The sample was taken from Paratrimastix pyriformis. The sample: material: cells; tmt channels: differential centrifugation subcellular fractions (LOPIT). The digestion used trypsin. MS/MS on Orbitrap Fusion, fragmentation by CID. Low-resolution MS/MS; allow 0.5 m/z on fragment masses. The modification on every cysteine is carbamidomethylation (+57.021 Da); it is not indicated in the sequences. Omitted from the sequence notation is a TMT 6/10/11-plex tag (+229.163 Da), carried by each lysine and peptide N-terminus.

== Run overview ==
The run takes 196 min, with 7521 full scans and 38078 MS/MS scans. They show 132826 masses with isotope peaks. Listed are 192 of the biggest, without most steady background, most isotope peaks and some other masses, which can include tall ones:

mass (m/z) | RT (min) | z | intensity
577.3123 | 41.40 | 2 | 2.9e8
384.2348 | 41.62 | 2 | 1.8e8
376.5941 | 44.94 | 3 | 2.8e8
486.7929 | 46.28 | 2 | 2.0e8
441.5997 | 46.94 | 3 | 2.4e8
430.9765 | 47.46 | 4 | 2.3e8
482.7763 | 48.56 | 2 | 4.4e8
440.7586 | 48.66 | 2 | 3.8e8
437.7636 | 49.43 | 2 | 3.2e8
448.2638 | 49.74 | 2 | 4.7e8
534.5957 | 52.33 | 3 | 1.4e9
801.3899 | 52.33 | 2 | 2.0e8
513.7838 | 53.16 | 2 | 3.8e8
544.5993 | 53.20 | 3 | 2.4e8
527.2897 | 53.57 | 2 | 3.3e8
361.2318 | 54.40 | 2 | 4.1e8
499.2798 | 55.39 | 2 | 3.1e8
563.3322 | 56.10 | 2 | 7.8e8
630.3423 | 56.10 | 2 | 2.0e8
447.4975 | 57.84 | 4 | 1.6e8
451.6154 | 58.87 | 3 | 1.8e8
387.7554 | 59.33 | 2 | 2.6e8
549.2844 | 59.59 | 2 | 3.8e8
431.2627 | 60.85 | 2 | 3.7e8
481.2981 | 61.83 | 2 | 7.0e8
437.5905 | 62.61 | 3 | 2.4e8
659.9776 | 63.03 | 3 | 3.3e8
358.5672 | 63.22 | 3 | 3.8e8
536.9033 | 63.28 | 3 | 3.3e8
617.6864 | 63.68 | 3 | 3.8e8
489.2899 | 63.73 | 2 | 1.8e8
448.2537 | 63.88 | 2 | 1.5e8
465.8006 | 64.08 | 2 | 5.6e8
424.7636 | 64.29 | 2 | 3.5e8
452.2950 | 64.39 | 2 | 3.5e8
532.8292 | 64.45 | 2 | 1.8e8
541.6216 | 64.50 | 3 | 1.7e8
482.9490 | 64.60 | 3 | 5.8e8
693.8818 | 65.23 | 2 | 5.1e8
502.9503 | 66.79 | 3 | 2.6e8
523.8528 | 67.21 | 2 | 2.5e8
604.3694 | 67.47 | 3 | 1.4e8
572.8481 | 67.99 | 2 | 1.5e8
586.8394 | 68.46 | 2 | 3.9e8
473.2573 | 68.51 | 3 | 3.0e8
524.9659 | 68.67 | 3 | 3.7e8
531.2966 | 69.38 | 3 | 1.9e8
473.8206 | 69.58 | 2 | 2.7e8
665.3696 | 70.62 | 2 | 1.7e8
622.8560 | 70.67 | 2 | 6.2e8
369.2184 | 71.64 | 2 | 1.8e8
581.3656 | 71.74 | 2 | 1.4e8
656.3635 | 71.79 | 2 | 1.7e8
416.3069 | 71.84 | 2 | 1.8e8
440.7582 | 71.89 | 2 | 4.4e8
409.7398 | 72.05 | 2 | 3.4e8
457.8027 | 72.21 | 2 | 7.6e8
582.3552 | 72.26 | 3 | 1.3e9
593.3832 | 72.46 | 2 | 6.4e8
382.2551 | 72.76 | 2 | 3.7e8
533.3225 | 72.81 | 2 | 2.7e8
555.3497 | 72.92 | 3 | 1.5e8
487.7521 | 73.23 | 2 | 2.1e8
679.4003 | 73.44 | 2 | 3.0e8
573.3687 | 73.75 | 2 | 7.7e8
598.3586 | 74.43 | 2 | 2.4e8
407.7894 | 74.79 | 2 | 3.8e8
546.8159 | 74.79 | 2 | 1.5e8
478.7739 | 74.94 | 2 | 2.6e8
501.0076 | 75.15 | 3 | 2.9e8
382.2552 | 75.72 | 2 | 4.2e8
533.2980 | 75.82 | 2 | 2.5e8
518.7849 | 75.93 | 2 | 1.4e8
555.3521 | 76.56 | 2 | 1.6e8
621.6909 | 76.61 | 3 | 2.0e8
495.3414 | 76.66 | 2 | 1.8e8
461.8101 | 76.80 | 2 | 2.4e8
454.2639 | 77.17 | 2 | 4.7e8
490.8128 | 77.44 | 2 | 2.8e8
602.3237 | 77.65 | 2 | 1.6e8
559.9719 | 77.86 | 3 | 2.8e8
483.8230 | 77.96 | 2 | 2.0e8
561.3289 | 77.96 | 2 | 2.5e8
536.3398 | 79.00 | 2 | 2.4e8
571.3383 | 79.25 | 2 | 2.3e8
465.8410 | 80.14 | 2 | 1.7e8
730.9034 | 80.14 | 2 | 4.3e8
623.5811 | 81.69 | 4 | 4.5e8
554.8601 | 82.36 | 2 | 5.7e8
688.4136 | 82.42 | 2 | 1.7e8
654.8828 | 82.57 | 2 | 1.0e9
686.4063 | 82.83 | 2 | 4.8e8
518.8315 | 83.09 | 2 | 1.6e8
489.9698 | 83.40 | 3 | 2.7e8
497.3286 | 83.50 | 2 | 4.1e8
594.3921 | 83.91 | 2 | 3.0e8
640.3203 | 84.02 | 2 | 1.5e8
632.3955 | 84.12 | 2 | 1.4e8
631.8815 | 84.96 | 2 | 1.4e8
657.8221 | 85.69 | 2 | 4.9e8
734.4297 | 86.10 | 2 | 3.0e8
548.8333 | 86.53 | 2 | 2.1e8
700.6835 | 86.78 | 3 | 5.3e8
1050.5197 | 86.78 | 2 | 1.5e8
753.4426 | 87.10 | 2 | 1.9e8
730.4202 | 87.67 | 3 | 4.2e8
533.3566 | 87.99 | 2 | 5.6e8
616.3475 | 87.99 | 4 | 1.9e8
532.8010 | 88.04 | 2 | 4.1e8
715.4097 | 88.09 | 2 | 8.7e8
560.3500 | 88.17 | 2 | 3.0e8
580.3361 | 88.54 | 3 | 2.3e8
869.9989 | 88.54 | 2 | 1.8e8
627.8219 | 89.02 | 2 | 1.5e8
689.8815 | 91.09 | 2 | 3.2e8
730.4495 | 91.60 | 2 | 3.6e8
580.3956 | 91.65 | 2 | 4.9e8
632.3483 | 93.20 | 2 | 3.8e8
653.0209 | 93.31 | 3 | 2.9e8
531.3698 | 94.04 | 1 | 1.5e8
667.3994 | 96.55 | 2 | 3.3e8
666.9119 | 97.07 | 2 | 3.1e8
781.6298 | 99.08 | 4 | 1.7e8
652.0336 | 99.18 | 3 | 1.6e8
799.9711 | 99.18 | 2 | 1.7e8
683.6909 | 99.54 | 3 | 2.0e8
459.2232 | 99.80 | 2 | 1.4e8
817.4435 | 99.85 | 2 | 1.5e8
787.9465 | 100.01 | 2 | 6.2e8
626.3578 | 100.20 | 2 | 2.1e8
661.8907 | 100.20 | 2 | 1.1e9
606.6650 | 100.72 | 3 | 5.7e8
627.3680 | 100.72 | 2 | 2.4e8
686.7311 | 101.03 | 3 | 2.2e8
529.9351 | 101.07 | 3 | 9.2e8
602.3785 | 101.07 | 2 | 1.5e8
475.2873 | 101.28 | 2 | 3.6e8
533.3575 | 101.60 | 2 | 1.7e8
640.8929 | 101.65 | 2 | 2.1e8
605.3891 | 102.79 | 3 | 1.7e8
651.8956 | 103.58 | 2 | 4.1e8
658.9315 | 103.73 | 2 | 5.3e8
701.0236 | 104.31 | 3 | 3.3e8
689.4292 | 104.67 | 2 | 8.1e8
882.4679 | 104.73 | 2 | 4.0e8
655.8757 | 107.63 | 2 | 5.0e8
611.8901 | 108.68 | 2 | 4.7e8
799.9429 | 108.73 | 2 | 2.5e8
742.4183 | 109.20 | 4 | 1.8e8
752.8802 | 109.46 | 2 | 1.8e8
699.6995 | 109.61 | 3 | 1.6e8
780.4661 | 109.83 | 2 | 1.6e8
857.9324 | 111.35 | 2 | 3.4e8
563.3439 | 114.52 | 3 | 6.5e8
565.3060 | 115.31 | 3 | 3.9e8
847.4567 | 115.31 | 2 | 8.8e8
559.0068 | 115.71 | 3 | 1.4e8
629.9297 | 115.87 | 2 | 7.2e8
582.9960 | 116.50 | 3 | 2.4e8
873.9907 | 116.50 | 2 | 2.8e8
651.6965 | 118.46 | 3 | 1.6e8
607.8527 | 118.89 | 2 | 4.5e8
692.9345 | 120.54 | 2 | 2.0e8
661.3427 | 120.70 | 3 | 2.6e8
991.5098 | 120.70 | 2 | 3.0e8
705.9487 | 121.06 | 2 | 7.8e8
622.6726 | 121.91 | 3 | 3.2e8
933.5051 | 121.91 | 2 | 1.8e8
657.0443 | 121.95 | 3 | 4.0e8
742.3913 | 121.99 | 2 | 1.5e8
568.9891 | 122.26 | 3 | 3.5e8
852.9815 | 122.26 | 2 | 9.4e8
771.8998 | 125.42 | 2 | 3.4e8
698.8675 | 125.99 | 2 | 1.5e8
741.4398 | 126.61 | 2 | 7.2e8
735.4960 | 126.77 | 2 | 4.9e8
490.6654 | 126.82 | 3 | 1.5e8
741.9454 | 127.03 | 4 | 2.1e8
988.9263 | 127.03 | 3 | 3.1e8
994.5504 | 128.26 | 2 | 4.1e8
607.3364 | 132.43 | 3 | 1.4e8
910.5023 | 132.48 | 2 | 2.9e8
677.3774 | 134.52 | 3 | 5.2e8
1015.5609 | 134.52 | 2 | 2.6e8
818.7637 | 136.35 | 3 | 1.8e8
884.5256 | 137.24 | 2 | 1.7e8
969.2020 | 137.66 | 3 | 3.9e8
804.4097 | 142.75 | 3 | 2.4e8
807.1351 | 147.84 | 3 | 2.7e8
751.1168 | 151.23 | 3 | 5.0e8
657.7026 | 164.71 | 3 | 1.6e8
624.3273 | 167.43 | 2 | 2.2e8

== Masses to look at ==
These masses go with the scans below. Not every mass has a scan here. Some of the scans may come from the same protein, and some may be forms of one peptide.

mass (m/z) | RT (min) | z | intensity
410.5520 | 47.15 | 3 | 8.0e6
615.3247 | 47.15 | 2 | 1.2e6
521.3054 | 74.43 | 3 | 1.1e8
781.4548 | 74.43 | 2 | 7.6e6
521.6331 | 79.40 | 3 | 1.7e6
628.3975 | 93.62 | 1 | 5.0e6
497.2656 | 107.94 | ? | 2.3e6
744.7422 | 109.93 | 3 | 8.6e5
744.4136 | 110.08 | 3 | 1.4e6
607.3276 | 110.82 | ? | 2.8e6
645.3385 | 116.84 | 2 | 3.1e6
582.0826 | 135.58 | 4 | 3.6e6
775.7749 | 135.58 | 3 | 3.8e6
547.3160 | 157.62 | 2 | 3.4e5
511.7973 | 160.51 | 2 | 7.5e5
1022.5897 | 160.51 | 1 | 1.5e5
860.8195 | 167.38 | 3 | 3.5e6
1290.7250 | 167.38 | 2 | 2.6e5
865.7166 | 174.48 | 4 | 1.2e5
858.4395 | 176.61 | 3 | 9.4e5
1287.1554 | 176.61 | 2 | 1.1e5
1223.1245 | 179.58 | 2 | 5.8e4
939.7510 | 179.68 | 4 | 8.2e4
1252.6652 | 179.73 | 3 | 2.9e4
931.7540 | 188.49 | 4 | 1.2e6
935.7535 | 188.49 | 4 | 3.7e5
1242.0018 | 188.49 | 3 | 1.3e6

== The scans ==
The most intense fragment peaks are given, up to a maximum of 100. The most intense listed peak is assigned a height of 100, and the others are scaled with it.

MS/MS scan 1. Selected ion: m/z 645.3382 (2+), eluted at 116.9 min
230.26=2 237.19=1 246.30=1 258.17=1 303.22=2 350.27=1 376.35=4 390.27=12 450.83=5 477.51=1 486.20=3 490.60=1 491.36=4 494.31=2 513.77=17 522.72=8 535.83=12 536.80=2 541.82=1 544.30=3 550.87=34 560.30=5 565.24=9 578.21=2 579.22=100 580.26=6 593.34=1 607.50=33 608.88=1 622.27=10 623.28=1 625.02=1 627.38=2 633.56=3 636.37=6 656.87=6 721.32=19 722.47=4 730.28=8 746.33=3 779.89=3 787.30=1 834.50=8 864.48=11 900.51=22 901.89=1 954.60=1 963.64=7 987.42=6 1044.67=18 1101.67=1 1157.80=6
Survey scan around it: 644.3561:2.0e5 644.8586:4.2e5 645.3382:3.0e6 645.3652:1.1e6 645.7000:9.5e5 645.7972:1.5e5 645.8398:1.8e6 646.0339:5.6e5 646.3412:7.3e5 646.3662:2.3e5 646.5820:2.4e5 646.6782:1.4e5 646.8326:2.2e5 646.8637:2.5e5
Peak identities: b7 (900.51), b9 (1044.67), y4 (390.27), b5 (730.28), b10 (1157.80), b8 (987.42), precursor-H2O^2+ (636.37), y6 (560.30), y5-NH3 (486.20), b4 (544.30), y7 (746.33), y3 (303.22)
Sequence: EGGAWGISGIN
Reliability: 99%
Also possible: none close
Protein: dihydropyrimidine dehydrogenase (NADP(+)) (PAPYR_2780, A0ABQ8UP25)

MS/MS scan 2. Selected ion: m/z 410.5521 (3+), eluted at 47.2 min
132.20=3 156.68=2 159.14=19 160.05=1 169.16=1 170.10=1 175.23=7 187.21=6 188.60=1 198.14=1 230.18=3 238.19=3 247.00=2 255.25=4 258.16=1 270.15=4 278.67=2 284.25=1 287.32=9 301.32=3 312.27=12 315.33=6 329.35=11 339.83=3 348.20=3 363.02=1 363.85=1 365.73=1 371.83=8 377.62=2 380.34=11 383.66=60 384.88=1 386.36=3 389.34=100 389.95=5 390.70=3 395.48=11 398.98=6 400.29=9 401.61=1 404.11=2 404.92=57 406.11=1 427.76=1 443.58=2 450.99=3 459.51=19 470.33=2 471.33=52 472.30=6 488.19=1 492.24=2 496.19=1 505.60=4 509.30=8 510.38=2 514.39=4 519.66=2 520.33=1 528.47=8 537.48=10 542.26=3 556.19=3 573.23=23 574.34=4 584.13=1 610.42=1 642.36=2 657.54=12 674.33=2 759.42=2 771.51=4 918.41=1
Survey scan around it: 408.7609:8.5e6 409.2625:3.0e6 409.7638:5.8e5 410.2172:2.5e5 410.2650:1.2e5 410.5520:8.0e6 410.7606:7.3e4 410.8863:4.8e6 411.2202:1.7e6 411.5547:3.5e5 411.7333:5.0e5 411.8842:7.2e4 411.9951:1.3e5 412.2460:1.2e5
Peak identities: precursor-H2O^3+ (404.92), b3 (471.33), y4 (573.23), immonium W (159.14), y2 (312.27), b4 (657.54), y5^2+ (380.34), b1 or b4^2+ (329.35), y4^2+ (287.32), b2 (400.29), b7^2+ (528.47), y1 (175.23), b3 13C (472.30), b5 (771.51), y4 13C (574.34), y3^2+ (230.18), b5^2+ (386.36), y2^2+ (156.68)
Sequence: VAAWNM[+15.9949]HR
Reliability: 99%
Also possible: none close
Protein: dihydropyrimidine dehydrogenase (NADP(+)) (PAPYR_2780, A0ABQ8UP25)

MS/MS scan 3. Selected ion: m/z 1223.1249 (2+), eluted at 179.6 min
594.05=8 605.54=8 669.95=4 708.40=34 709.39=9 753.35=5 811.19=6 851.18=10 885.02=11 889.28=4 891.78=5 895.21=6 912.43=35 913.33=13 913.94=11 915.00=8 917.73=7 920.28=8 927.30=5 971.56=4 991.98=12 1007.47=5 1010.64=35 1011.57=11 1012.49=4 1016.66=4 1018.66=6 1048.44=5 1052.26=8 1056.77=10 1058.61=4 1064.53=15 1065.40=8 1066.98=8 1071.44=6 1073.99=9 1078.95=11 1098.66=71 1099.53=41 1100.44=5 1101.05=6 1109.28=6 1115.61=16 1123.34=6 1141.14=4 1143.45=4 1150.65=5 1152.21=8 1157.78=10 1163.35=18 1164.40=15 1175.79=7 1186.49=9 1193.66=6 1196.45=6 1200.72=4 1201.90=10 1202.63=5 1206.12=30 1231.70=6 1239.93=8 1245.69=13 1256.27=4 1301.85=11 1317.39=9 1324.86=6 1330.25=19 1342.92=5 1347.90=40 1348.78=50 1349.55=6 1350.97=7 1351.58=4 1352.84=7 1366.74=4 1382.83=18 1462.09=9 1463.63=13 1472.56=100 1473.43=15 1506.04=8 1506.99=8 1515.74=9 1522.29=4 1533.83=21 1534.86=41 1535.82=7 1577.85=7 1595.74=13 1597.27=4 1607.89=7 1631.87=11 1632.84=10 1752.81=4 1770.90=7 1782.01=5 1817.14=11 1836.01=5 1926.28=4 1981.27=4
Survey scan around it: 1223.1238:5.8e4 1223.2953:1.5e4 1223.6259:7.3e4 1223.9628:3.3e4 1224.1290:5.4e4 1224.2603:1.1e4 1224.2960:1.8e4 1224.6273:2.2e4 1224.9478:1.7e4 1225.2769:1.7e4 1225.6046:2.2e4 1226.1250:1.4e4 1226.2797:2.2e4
Peak identities: b8 (1098.66), b8 13C (1099.53), y15 (1347.90), b7 (912.43), b5-H2O (708.40), y16 (1533.83), y12 (1064.53), b7 13C (913.33), y16-H2O (1515.74), y12 13C (1065.40), b14-NH3 (1577.85), y11 (1007.47)
Sequence: VNPDASVWPSVGGVWAFGGVSGA
Reliability: 55%
Also possible: other (45%)
Protein: dihydropyrimidine dehydrogenase (NADP(+)) (PAPYR_2780, A0ABQ8UP25), if the peptide is right

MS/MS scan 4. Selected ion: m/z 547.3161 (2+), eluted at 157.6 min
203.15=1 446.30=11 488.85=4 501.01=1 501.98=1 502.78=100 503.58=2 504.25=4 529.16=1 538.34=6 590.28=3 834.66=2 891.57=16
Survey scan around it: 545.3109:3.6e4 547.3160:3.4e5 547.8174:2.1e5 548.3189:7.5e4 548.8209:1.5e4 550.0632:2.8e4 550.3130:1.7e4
Peak identities: b6 (891.57), precursor-H2O^2+ (538.34), y5 (504.25), b3 (590.28), b5 (834.66), y2 (203.15)
Sequence: FVNPFGLA
Reliability: 85%
Also possible: other (15%)
Protein: dihydropyrimidine dehydrogenase (NADP(+)) (PAPYR_2780, A0ABQ8UP25)

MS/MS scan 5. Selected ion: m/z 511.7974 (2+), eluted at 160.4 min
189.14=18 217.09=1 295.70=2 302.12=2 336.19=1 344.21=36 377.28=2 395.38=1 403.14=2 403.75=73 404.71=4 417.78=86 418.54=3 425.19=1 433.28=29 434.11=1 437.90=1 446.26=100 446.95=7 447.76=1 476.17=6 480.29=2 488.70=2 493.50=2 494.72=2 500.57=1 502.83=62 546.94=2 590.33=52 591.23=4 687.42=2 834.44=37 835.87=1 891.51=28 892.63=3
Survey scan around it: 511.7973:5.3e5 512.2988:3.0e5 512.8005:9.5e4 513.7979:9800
Compared with scan 4, this peptide measures about 71.04 Da lighter. Shared peaks include that scan's b3, b5 and b6. Moved by the same mass: scan 4's y5 to 433.28 (y4 here).
Peak identities: precursor-H2O^2+ (502.83), b3 (590.33), b5 (834.44), y4 (433.28), b6 (891.51), y2 (189.14), b2 (476.17), b3 13C (591.23), b6 13C (892.63), b1 (377.28), b4 (687.42), y3 (336.19), y4 13C (434.11)
Sequence: FVNPFGL
Reliability: 99%
Also possible: none close
Protein: dihydropyrimidine dehydrogenase (NADP(+)) (PAPYR_2780, A0ABQ8UP25)

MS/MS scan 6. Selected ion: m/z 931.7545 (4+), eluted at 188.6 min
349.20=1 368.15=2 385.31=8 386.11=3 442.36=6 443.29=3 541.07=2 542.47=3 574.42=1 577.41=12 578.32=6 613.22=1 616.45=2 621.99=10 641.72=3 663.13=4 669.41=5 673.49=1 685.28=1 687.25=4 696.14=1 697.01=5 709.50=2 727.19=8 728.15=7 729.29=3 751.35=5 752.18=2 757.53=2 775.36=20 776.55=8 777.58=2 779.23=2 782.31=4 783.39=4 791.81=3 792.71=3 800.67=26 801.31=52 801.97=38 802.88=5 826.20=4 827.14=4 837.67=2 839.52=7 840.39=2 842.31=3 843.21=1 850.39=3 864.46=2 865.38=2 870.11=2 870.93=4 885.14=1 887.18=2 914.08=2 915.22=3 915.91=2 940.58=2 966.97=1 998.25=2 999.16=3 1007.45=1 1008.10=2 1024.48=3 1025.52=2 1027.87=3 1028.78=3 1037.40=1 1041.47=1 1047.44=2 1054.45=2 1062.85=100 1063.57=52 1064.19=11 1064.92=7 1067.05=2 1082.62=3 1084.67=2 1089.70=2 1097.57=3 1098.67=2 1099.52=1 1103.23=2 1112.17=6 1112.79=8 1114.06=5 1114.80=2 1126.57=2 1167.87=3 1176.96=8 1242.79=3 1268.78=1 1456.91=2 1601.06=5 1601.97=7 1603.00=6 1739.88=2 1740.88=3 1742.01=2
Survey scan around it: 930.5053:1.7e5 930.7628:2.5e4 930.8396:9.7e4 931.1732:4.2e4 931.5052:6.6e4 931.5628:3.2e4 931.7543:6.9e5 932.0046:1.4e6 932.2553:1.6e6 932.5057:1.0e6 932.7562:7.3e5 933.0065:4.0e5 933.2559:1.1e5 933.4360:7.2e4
Peak identities: y20^2+ (1062.85), b12^2+ (801.31), b5 (775.36), b3 (577.41), b9^2+ (621.99), y3 (385.31), b5 13C (776.55), y8 (839.52), y21^2+ (1112.17), y4 (442.36), b3 13C (578.32), y6 (669.41), b9 (1242.79), b8 (1082.62), y8 13C (840.39)
Sequence: FSIPTPPICMQVPPFMTPVDLVSTGIQVGPLR
Reliability: 99%
Also possible: none close
Protein: dihydropyrimidine dehydrogenase (NADP(+)) (PAPYR_2780, A0ABQ8UP25)

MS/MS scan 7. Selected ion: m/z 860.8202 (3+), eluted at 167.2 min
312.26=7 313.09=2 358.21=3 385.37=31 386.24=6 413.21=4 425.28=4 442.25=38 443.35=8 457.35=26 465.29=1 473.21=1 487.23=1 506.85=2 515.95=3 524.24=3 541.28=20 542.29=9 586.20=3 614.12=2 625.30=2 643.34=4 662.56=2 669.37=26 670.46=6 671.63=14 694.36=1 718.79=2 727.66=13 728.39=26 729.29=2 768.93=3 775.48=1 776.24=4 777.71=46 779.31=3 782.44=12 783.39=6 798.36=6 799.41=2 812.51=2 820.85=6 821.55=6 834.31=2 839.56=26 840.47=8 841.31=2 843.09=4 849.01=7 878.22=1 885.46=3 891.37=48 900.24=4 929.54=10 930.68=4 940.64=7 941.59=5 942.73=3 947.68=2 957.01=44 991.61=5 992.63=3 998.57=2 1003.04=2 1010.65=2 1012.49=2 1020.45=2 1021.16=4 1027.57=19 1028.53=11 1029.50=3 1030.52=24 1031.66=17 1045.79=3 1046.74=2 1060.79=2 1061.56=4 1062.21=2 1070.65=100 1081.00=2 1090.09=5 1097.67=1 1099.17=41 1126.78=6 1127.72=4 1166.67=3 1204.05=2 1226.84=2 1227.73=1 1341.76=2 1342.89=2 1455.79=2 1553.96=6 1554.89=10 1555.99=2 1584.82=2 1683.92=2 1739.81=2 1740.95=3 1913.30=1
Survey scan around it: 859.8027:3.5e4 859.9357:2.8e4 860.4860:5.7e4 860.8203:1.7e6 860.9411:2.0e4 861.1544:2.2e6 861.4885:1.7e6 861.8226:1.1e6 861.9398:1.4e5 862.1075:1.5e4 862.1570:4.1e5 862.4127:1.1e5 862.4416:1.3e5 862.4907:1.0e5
Compared with scan 6, this peptide measures about 1143.55 Da lighter. The peaks in common include scan 6's y3, y4, y6 and y8.
Peak identities: b12^2+ (777.71), b16^2+ (957.01), y4 (442.25), y3 (385.37), b11^2+ (728.39), y6 (669.37), y8 (839.56), b2 (457.35), b7 (1030.52), y5 (541.28), y10 (1027.57), b7 13C (1031.66), b10^2+ (671.63), y14^2+ (727.66), y7 (782.44), y10 13C (1028.53), b6 (929.54), y5 13C (542.29), y4 13C (443.35), y8 13C (840.47), y9 (940.64), b13^2+ (820.85), y7 13C (783.39), y3 13C (386.24), b12 (1553.96), b5 (798.36), y6 13C (670.46), y11 (1126.78), y9 13C (941.59), y4-NH3 (425.28), b6 13C (930.68), b1 (358.21), y5-NH3 (524.24), b10 13C (1342.89), b10 (1341.76), b5 13C (799.41)
Sequence: QVPPFMTPVDLVSTGIQVGPLR
Reliability: 99%
Also possible: none close
Protein: dihydropyrimidine dehydrogenase (NADP(+)) (PAPYR_2780, A0ABQ8UP25)

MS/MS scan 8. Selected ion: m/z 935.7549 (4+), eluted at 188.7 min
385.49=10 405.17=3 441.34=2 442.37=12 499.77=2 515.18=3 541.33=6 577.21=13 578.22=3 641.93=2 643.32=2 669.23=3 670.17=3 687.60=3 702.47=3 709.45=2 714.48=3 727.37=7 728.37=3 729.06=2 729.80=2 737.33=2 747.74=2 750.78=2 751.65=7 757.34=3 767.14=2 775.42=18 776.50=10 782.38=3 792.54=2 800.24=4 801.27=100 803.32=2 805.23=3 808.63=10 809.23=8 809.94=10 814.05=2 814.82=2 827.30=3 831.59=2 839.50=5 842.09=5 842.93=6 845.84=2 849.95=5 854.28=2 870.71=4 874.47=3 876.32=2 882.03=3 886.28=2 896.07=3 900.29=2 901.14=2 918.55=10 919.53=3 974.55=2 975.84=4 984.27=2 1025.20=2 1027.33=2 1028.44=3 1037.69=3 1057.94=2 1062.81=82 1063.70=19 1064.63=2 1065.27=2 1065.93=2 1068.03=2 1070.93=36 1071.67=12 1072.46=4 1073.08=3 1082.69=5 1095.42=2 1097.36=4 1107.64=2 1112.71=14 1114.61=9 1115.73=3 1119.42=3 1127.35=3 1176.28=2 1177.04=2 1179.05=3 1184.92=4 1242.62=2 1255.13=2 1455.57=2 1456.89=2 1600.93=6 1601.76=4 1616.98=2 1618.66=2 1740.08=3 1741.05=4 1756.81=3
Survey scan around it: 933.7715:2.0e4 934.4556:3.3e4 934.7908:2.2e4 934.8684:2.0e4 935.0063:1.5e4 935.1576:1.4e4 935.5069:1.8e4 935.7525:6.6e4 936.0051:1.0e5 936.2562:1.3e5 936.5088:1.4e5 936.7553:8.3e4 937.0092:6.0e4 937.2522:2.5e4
Against scan 6, this peptide measures about 16.00 Da heavier. The peaks in common include scan 6's b3, b5, b8, b12^2+, y3, y4 and y8. Moved by the same mass, divided by the ion's charge: that scan's y20^2+ to 1070.93.
Peak identities: b12^2+ (801.27), y20^2+ (1070.93), b5 (775.42), b3 (577.21), y4 (442.37), y3 (385.49), b5 13C (776.50), y5 (541.33), b12 (1600.93), b8 (1082.69), y8 (839.50), b12 13C (1601.76), b3 13C (578.22), y7 (782.38), y17^2+ (900.29)
Sequence: FSIPTPPICMQVPPFM[+15.9949]TPVDLVSTGIQVGPLR
Reliability: 85%
Also possible: other (15%)
Protein: dihydropyrimidine dehydrogenase (NADP(+)) (PAPYR_2780, A0ABQ8UP25)

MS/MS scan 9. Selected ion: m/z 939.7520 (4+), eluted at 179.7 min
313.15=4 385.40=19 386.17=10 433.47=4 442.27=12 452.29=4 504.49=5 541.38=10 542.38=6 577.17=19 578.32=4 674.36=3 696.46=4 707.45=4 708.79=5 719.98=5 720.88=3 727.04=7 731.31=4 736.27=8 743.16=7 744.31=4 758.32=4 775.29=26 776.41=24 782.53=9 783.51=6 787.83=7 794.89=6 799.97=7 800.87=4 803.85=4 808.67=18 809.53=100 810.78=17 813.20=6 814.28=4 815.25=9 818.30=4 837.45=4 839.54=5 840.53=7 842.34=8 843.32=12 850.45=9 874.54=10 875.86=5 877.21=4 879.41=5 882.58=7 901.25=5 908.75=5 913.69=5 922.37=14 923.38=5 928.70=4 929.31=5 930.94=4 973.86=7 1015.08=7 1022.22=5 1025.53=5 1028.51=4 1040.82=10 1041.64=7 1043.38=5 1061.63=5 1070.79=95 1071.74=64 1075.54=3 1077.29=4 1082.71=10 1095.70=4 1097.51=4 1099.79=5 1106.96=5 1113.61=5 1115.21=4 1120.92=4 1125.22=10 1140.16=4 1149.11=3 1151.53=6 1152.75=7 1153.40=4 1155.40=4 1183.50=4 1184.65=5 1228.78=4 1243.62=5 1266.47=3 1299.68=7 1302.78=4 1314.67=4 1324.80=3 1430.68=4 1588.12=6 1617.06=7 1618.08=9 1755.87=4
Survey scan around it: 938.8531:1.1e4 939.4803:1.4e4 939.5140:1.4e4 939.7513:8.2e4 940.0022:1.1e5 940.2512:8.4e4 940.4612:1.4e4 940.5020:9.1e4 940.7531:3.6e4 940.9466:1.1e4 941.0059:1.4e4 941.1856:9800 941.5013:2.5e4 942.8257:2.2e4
Against scan 8, the neutral mass is about 15.99 Da heavier. Shared peaks include that scan's b8, y3, y4, y5, y7, y8 and y20^2+.
Peak identities: y20^2+ (1070.79), y3 (385.40), y4 (442.27), y5 (541.38), b8 (1082.71), y7 (782.53), y8 (839.54), y19^2+ (1022.22), b4 (674.36)
Sequence: FSIPTPPICM[+15.9949]QVPPFM[+15.9949]TPVDLVSTGIQVGPLR
Reliability: 90%
Also possible: none close
Protein: dihydropyrimidine dehydrogenase (NADP(+)) (PAPYR_2780, A0ABQ8UP25)

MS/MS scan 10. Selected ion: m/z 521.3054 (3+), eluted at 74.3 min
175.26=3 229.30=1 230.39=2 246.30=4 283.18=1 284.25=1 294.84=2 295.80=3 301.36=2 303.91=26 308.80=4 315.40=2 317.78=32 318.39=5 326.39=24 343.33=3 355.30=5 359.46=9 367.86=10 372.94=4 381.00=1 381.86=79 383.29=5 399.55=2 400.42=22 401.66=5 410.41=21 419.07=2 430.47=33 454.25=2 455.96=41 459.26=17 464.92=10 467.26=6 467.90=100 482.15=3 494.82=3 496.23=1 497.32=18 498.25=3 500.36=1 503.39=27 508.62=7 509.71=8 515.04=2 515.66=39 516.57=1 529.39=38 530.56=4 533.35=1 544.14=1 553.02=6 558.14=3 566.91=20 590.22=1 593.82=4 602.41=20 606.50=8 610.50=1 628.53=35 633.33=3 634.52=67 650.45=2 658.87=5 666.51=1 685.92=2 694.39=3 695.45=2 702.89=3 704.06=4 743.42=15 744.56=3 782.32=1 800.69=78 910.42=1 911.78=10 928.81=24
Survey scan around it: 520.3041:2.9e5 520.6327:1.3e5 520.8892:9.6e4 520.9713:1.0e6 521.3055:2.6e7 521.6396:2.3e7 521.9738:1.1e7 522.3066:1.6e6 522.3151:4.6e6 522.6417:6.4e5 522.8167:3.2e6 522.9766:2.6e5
Peak identities: b7^2+ (467.90), b5^2+ (381.86), y8 (800.69), b4 (634.52), precursor-H2O^3+ (515.66), y5 (529.39), y6 (628.53), y4 (430.47), b4^2+ (317.78), y9 (928.81), b2 (400.42), b6^2+ (410.41), b10^2+ (602.41), b9^2+ (566.91), b3 (497.32), y7 (743.42), y9^2+ (464.92), y3 (359.46), y2 (246.30), y5 13C (530.56), y1 (175.26), b3 13C (498.25), b1 (343.33)
Sequence: LGPHQGDVVALAR
Reliability: 99%
Also possible: none close
Protein: dihydropyrimidine dehydrogenase (NADP(+)) (PAPYR_2780, A0ABQ8UP25)

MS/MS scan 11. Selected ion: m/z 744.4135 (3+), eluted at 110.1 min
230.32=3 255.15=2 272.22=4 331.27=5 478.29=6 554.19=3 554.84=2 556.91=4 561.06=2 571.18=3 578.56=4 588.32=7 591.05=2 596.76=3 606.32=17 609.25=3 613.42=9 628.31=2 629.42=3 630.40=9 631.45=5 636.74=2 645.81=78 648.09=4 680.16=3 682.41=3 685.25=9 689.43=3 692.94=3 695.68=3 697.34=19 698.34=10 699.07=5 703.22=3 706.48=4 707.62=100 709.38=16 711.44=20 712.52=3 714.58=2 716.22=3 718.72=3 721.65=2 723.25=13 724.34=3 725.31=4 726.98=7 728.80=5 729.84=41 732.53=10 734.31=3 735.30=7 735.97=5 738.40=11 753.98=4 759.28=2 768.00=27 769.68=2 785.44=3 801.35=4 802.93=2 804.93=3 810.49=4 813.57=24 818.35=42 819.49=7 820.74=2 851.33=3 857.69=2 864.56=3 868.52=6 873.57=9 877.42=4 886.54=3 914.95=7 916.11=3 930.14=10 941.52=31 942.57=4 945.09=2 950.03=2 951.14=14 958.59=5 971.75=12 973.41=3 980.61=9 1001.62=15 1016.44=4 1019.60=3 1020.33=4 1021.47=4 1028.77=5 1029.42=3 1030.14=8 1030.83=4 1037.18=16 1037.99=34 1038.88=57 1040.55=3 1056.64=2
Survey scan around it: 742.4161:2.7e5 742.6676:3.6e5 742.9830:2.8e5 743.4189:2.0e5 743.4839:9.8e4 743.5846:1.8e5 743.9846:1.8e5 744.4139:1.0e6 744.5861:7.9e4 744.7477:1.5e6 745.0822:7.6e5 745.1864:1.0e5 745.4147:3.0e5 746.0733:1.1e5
Peak identities: y10^2+ (707.62), b7^2+ (645.81), b5 (818.35), y8 (941.52), b9^2+ (768.00), y12^2+ (813.57), b8^2+ (711.44), y6 (697.34), b3 (606.32), y14^2+ (951.14), b13-H2O^2+ (971.75), precursor-H2O^3+ (738.40), b12^2+ (930.14), y6 13C (698.34), b11^2+ (873.57), b13^2+ (980.61), b4-H2O (685.25), b5 13C (819.49), b2 (478.29), b1 (331.27), y7 (810.49), y8 13C (942.57), y2 (272.22), y9 (1056.64)
Sequence: TFQPDKDMLPNLTPR
Reliability: 99%
Also possible: none close
Protein: dihydropyrimidine dehydrogenase (NADP(+)) (PAPYR_2780, A0ABQ8UP25)

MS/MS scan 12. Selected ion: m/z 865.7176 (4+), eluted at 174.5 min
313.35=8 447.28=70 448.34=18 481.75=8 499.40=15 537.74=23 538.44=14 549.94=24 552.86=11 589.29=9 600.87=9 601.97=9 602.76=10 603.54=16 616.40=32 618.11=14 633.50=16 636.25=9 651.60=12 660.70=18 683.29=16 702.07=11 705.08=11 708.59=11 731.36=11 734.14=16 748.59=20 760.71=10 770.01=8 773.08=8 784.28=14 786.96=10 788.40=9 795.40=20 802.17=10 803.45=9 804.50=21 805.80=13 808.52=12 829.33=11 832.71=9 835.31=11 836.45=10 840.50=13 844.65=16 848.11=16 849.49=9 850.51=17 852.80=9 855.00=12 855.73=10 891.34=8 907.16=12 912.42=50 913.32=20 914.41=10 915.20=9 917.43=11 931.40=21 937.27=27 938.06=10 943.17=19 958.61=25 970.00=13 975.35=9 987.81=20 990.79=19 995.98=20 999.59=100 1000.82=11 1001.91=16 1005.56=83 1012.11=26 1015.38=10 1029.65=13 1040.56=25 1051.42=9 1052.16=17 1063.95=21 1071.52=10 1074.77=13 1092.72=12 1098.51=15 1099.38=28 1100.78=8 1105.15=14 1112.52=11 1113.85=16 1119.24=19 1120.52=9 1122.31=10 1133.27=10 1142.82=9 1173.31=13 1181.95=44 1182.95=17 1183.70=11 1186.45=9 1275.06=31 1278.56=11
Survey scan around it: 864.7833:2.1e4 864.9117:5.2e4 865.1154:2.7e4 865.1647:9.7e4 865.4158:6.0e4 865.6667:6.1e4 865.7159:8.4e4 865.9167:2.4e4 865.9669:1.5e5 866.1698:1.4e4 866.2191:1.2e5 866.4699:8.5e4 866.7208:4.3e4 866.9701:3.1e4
Peak identities: y4 (447.28), b7 (912.42), y22^2+ (1181.95), y23^2+ (1275.06), y5 (804.50), b6-H2O (795.40), b7 13C (913.32), y4 13C (448.34), b8 (1098.51), y15^2+ (840.50), y21^2+ (1133.27)
Sequence: VNPDASVWPSVGGVWAFGGVSGAQTKPFAL
Reliability: 85%
Also possible: other (15%)
Protein: dihydropyrimidine dehydrogenase (NADP(+)) (PAPYR_2780, A0ABQ8UP25)

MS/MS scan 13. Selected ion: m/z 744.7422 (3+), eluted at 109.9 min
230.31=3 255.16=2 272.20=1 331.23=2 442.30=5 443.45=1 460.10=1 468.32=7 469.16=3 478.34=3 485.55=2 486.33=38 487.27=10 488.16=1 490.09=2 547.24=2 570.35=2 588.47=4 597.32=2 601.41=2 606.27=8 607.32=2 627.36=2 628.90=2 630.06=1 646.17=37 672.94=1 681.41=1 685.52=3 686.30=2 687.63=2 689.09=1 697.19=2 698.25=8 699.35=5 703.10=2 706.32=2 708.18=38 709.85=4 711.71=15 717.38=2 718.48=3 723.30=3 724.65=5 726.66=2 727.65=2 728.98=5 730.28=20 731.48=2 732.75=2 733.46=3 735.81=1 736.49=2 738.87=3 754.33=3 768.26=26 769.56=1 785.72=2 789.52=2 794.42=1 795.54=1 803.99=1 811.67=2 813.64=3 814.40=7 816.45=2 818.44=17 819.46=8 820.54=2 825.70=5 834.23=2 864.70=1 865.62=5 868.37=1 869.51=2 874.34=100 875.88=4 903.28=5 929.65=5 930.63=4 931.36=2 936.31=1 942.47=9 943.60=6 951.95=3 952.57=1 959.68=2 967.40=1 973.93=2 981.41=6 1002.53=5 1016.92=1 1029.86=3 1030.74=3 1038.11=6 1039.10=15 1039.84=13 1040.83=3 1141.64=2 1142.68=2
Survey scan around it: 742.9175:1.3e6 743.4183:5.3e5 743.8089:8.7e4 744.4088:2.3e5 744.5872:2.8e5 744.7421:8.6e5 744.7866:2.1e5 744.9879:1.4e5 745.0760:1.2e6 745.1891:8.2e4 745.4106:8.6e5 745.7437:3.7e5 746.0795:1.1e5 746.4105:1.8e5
Against scan 11, the neutral mass is about 0.99 Da heavier. The peaks in common include that scan's b1, b2, b3, b5, b7^2+, b8^2+ and b9^2+.
Peak identities: b11^2+ (874.34), y4 (486.33), y10^2+ (708.18), b7^2+ (646.17), b9^2+ (768.26), b5 (818.44), b8^2+ (711.71), y4 13C (487.27), y8 (942.47), b5 13C (819.46), b3 (606.27), y6 (698.25), y4-H2O (468.32), y8 13C (943.60), b2 (478.34), y4-H2O 13C (469.16), y2-NH3 (255.16), b10^2+ (816.45), b1 (331.23), b3 13C (607.32)
Sequence: TFQPDKDMLPN[+0.9840]LTPR
Reliability: 99%
Also possible: none close
Protein: dihydropyrimidine dehydrogenase (NADP(+)) (PAPYR_2780, A0ABQ8UP25)

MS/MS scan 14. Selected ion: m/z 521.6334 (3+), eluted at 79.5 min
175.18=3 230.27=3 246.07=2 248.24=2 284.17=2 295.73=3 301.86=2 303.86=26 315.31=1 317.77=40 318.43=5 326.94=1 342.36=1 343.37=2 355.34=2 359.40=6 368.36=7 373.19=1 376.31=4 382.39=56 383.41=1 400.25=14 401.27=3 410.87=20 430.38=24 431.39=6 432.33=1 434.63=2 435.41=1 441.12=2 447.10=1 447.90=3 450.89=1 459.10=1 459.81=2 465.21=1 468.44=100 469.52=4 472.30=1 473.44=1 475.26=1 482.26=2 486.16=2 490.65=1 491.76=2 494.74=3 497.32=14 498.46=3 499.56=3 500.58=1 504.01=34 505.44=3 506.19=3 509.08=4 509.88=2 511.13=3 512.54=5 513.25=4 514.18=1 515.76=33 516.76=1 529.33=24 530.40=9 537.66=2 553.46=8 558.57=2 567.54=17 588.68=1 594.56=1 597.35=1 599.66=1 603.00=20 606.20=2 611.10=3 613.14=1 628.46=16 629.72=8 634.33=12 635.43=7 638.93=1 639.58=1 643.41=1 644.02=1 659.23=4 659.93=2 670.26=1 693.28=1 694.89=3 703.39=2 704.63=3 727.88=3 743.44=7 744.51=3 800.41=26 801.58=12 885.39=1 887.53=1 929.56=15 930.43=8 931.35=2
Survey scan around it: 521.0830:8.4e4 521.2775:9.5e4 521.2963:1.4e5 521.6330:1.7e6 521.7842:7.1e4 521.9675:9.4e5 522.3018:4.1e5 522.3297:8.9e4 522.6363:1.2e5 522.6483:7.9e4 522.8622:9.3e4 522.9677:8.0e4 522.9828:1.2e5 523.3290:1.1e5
Relative to scan 10, the neutral mass is about 0.98 Da heavier. Recurring here: that scan's b6^2+, y1, y2, y4, y5, y6, y7 and y8.
Peak identities: b7^2+ (468.44), b5^2+ (382.39), b4^2+ (317.77), precursor-H2O^3+ (515.76), y8 (800.41), y5 (529.33), y4 (430.38), b10^2+ (603.00), b6^2+ (410.87), b9^2+ (567.54), y6 (628.46), y9 (929.56), b2 (400.25), b3 (497.32), y8 13C (801.58), b4 (634.33), y5 13C (530.40), y9 13C (930.43), y7 (743.44), y4 13C (431.39), y1 (175.18), b3 13C (498.46), b12^2+ (694.89), b2 13C (401.27), y7 13C (744.51), y2 (246.07), b1 (343.37)
Sequence: LGPHQ[+0.9840]GDVVALAR
Reliability: 98%
Also possible: none close
Protein: dihydropyrimidine dehydrogenase (NADP(+)) (PAPYR_2780, A0ABQ8UP25)

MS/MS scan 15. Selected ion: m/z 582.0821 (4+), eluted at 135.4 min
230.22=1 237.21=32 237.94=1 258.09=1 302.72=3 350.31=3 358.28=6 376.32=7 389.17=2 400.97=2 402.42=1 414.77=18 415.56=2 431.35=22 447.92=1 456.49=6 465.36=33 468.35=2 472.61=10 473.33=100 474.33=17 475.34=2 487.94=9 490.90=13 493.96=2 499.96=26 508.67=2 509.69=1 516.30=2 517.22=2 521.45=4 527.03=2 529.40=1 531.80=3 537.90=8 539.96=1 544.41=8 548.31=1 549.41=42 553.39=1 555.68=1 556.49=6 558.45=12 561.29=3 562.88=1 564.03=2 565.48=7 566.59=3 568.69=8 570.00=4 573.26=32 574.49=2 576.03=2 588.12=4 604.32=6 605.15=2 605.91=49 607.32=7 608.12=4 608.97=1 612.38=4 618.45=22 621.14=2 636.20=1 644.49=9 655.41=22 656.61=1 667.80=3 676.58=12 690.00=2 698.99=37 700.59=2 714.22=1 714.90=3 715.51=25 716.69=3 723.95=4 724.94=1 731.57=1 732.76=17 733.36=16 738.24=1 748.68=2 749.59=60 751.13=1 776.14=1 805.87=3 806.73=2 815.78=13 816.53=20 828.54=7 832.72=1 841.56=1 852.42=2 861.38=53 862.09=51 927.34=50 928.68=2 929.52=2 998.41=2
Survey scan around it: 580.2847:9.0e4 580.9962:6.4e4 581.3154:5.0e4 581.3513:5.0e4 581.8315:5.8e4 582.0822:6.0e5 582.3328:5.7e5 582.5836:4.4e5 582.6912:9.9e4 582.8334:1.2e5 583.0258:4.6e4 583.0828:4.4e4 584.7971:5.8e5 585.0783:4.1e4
Peak identities: y2 (473.33), y11^2+ (749.59), y5 (861.38), b15^2+ (927.34), y8^2+ (605.91), b9-H2O^2+ (549.41), y10^2+ (698.99), b7^2+ (465.36), y2^2+ (237.21), b3 (573.26), b8-H2O^2+ or y11^3+ (499.96), b5 (715.51), y5^2+ (431.35), y9^2+ (655.41), b6^2+ (414.77), b12^2+ (732.76), y2 13C (474.33), b9^2+ (558.45), b11^2+ (676.58), b4 (644.49), y6^2+ (487.94), y12^3+ (537.90), y1 (376.32), b6 (828.54), y3 (604.32), y12^2+ (805.87), y3^2+ (302.72), b5 13C (716.69), y3 13C (605.15)
Sequence: ETLAAITSVVHIPCMPK
Reliability: 99%
Also possible: none close
Protein: dihydropyrimidine dehydrogenase (NADP(+)) (PAPYR_2780, A0ABQ8UP25)

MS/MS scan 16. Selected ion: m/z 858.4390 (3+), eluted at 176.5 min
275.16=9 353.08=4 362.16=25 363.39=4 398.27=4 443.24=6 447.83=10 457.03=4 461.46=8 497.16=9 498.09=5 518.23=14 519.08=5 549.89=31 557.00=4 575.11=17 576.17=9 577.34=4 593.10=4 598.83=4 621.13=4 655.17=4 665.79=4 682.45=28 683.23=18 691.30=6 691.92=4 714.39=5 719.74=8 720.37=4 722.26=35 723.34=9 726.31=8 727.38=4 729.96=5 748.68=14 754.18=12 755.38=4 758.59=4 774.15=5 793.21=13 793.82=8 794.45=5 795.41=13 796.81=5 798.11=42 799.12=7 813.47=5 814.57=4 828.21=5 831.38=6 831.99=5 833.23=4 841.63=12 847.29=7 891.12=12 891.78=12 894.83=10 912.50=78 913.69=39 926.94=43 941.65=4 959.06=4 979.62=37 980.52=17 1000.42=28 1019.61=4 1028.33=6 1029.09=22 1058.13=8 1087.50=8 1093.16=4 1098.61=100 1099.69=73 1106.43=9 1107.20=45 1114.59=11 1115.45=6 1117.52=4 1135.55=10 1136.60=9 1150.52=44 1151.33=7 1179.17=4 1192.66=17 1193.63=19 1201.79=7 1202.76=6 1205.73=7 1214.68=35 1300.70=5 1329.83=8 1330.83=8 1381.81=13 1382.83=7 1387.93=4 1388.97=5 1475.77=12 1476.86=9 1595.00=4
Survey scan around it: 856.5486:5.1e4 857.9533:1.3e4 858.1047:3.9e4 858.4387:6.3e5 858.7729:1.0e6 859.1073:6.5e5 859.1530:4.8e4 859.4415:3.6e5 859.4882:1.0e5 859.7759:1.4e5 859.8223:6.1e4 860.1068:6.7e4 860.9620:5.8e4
Peak identities: b8 (1098.61), b7 (912.50), b8 13C (1099.69), b21^2+ (1150.52), b16^2+ (926.94), b14^2+ (798.11), b7 13C (913.69), y10 (979.62), y8 (722.26), b8^2+ (549.89), b17^2+ (1000.42), y4 (362.16), y7 (575.11), y13 (1192.66), y10 13C (980.52), b13^2+ (748.68), y6 (518.23), y9 (793.21), b11 (1381.81), b6-H2O (795.41), b15^2+ (891.12), y16 (1475.77), y12 (1135.55), y3 (275.16), y8 13C (723.34), y16 13C (1476.86), b20^2+ (1106.43), y12 13C (1136.60), y7 13C (576.17), y5 (461.46), b5 (726.31), b11 13C (1382.83), b6 (813.47), y6 13C (519.08), b5 13C (727.38), b14 (1595.00)
Sequence: VNPDASVWPSVGGVWAFGGVSGAQ
Reliability: 99%
Also possible: none close
Protein: dihydropyrimidine dehydrogenase (NADP(+)) (PAPYR_2780, A0ABQ8UP25)

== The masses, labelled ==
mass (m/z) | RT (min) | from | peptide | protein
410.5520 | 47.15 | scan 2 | VAAWNM[+15.9949]HR | dihydropyrimidine dehydrogenase (NADP(+)) (A0ABQ8UP25)
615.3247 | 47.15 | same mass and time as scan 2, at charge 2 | VAAWNM[+15.9949]HR | dihydropyrimidine dehydrogenase (NADP(+)) (A0ABQ8UP25)
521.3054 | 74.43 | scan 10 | LGPHQGDVVALAR | dihydropyrimidine dehydrogenase (NADP(+)) (A0ABQ8UP25)
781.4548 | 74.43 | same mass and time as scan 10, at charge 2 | LGPHQGDVVALAR | dihydropyrimidine dehydrogenase (NADP(+)) (A0ABQ8UP25)
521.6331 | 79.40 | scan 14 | LGPHQ[+0.9840]GDVVALAR | dihydropyrimidine dehydrogenase (NADP(+)) (A0ABQ8UP25)
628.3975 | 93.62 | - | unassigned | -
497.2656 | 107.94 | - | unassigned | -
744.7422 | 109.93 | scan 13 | TFQPDKDMLPN[+0.9840]LTPR | dihydropyrimidine dehydrogenase (NADP(+)) (A0ABQ8UP25)
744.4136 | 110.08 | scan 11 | TFQPDKDMLPNLTPR | dihydropyrimidine dehydrogenase (NADP(+)) (A0ABQ8UP25)
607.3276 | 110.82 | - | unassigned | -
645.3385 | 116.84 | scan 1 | EGGAWGISGIN | dihydropyrimidine dehydrogenase (NADP(+)) (A0ABQ8UP25)
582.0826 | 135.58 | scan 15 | ETLAAITSVVHIPCMPK | dihydropyrimidine dehydrogenase (NADP(+)) (A0ABQ8UP25)
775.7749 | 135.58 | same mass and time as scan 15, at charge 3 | ETLAAITSVVHIPCMPK | dihydropyrimidine dehydrogenase (NADP(+)) (A0ABQ8UP25)
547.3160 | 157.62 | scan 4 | FVNPFGLA | dihydropyrimidine dehydrogenase (NADP(+)) (A0ABQ8UP25)
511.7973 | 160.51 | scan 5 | FVNPFGL | dihydropyrimidine dehydrogenase (NADP(+)) (A0ABQ8UP25)
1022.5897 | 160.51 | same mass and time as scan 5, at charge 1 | FVNPFGL | dihydropyrimidine dehydrogenase (NADP(+)) (A0ABQ8UP25)
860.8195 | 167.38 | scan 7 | QVPPFMTPVDLVSTGIQVGPLR | dihydropyrimidine dehydrogenase (NADP(+)) (A0ABQ8UP25)
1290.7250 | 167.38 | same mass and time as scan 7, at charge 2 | QVPPFMTPVDLVSTGIQVGPLR | dihydropyrimidine dehydrogenase (NADP(+)) (A0ABQ8UP25)
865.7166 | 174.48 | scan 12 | VNPDASVWPSVGGVWAFGGVSGAQTKPFAL | dihydropyrimidine dehydrogenase (NADP(+)) (A0ABQ8UP25)
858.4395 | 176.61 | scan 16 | VNPDASVWPSVGGVWAFGGVSGAQ | dihydropyrimidine dehydrogenase (NADP(+)) (A0ABQ8UP25)
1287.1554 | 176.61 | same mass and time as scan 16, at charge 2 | VNPDASVWPSVGGVWAFGGVSGAQ | dihydropyrimidine dehydrogenase (NADP(+)) (A0ABQ8UP25)
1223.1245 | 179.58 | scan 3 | VNPDASVWPSVGGVWAFGGVSGA (uncertain) | dihydropyrimidine dehydrogenase (NADP(+)) (A0ABQ8UP25), if the peptide is right
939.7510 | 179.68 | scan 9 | FSIPTPPICM[+15.9949]QVPPFM[+15.9949]TPVDLVSTGIQVGPLR | dihydropyrimidine dehydrogenase (NADP(+)) (A0ABQ8UP25)
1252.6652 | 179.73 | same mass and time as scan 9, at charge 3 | FSIPTPPICM[+15.9949]QVPPFM[+15.9949]TPVDLVSTGIQVGPLR | dihydropyrimidine dehydrogenase (NADP(+)) (A0ABQ8UP25)
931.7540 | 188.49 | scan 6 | FSIPTPPICMQVPPFMTPVDLVSTGIQVGPLR | dihydropyrimidine dehydrogenase (NADP(+)) (A0ABQ8UP25)
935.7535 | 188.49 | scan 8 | FSIPTPPICMQVPPFM[+15.9949]TPVDLVSTGIQVGPLR | dihydropyrimidine dehydrogenase (NADP(+)) (A0ABQ8UP25)
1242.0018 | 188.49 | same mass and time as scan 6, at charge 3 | FSIPTPPICMQVPPFMTPVDLVSTGIQVGPLR | dihydropyrimidine dehydrogenase (NADP(+)) (A0ABQ8UP25)

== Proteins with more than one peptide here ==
- Scans 1, 2, 4, 5, 6, 7, 8, 9, 10, 11, 12, 13, 14, 15 and 16: 11 peptides of dihydropyrimidine dehydrogenase (NADP(+)) (PAPYR_2780, A0ABQ8UP25). These scans cover residues 489-496, 502-541, 567-581, 711-740, 744-754 and 762-791 of its 1051 residues. Scan 3 may belong here too.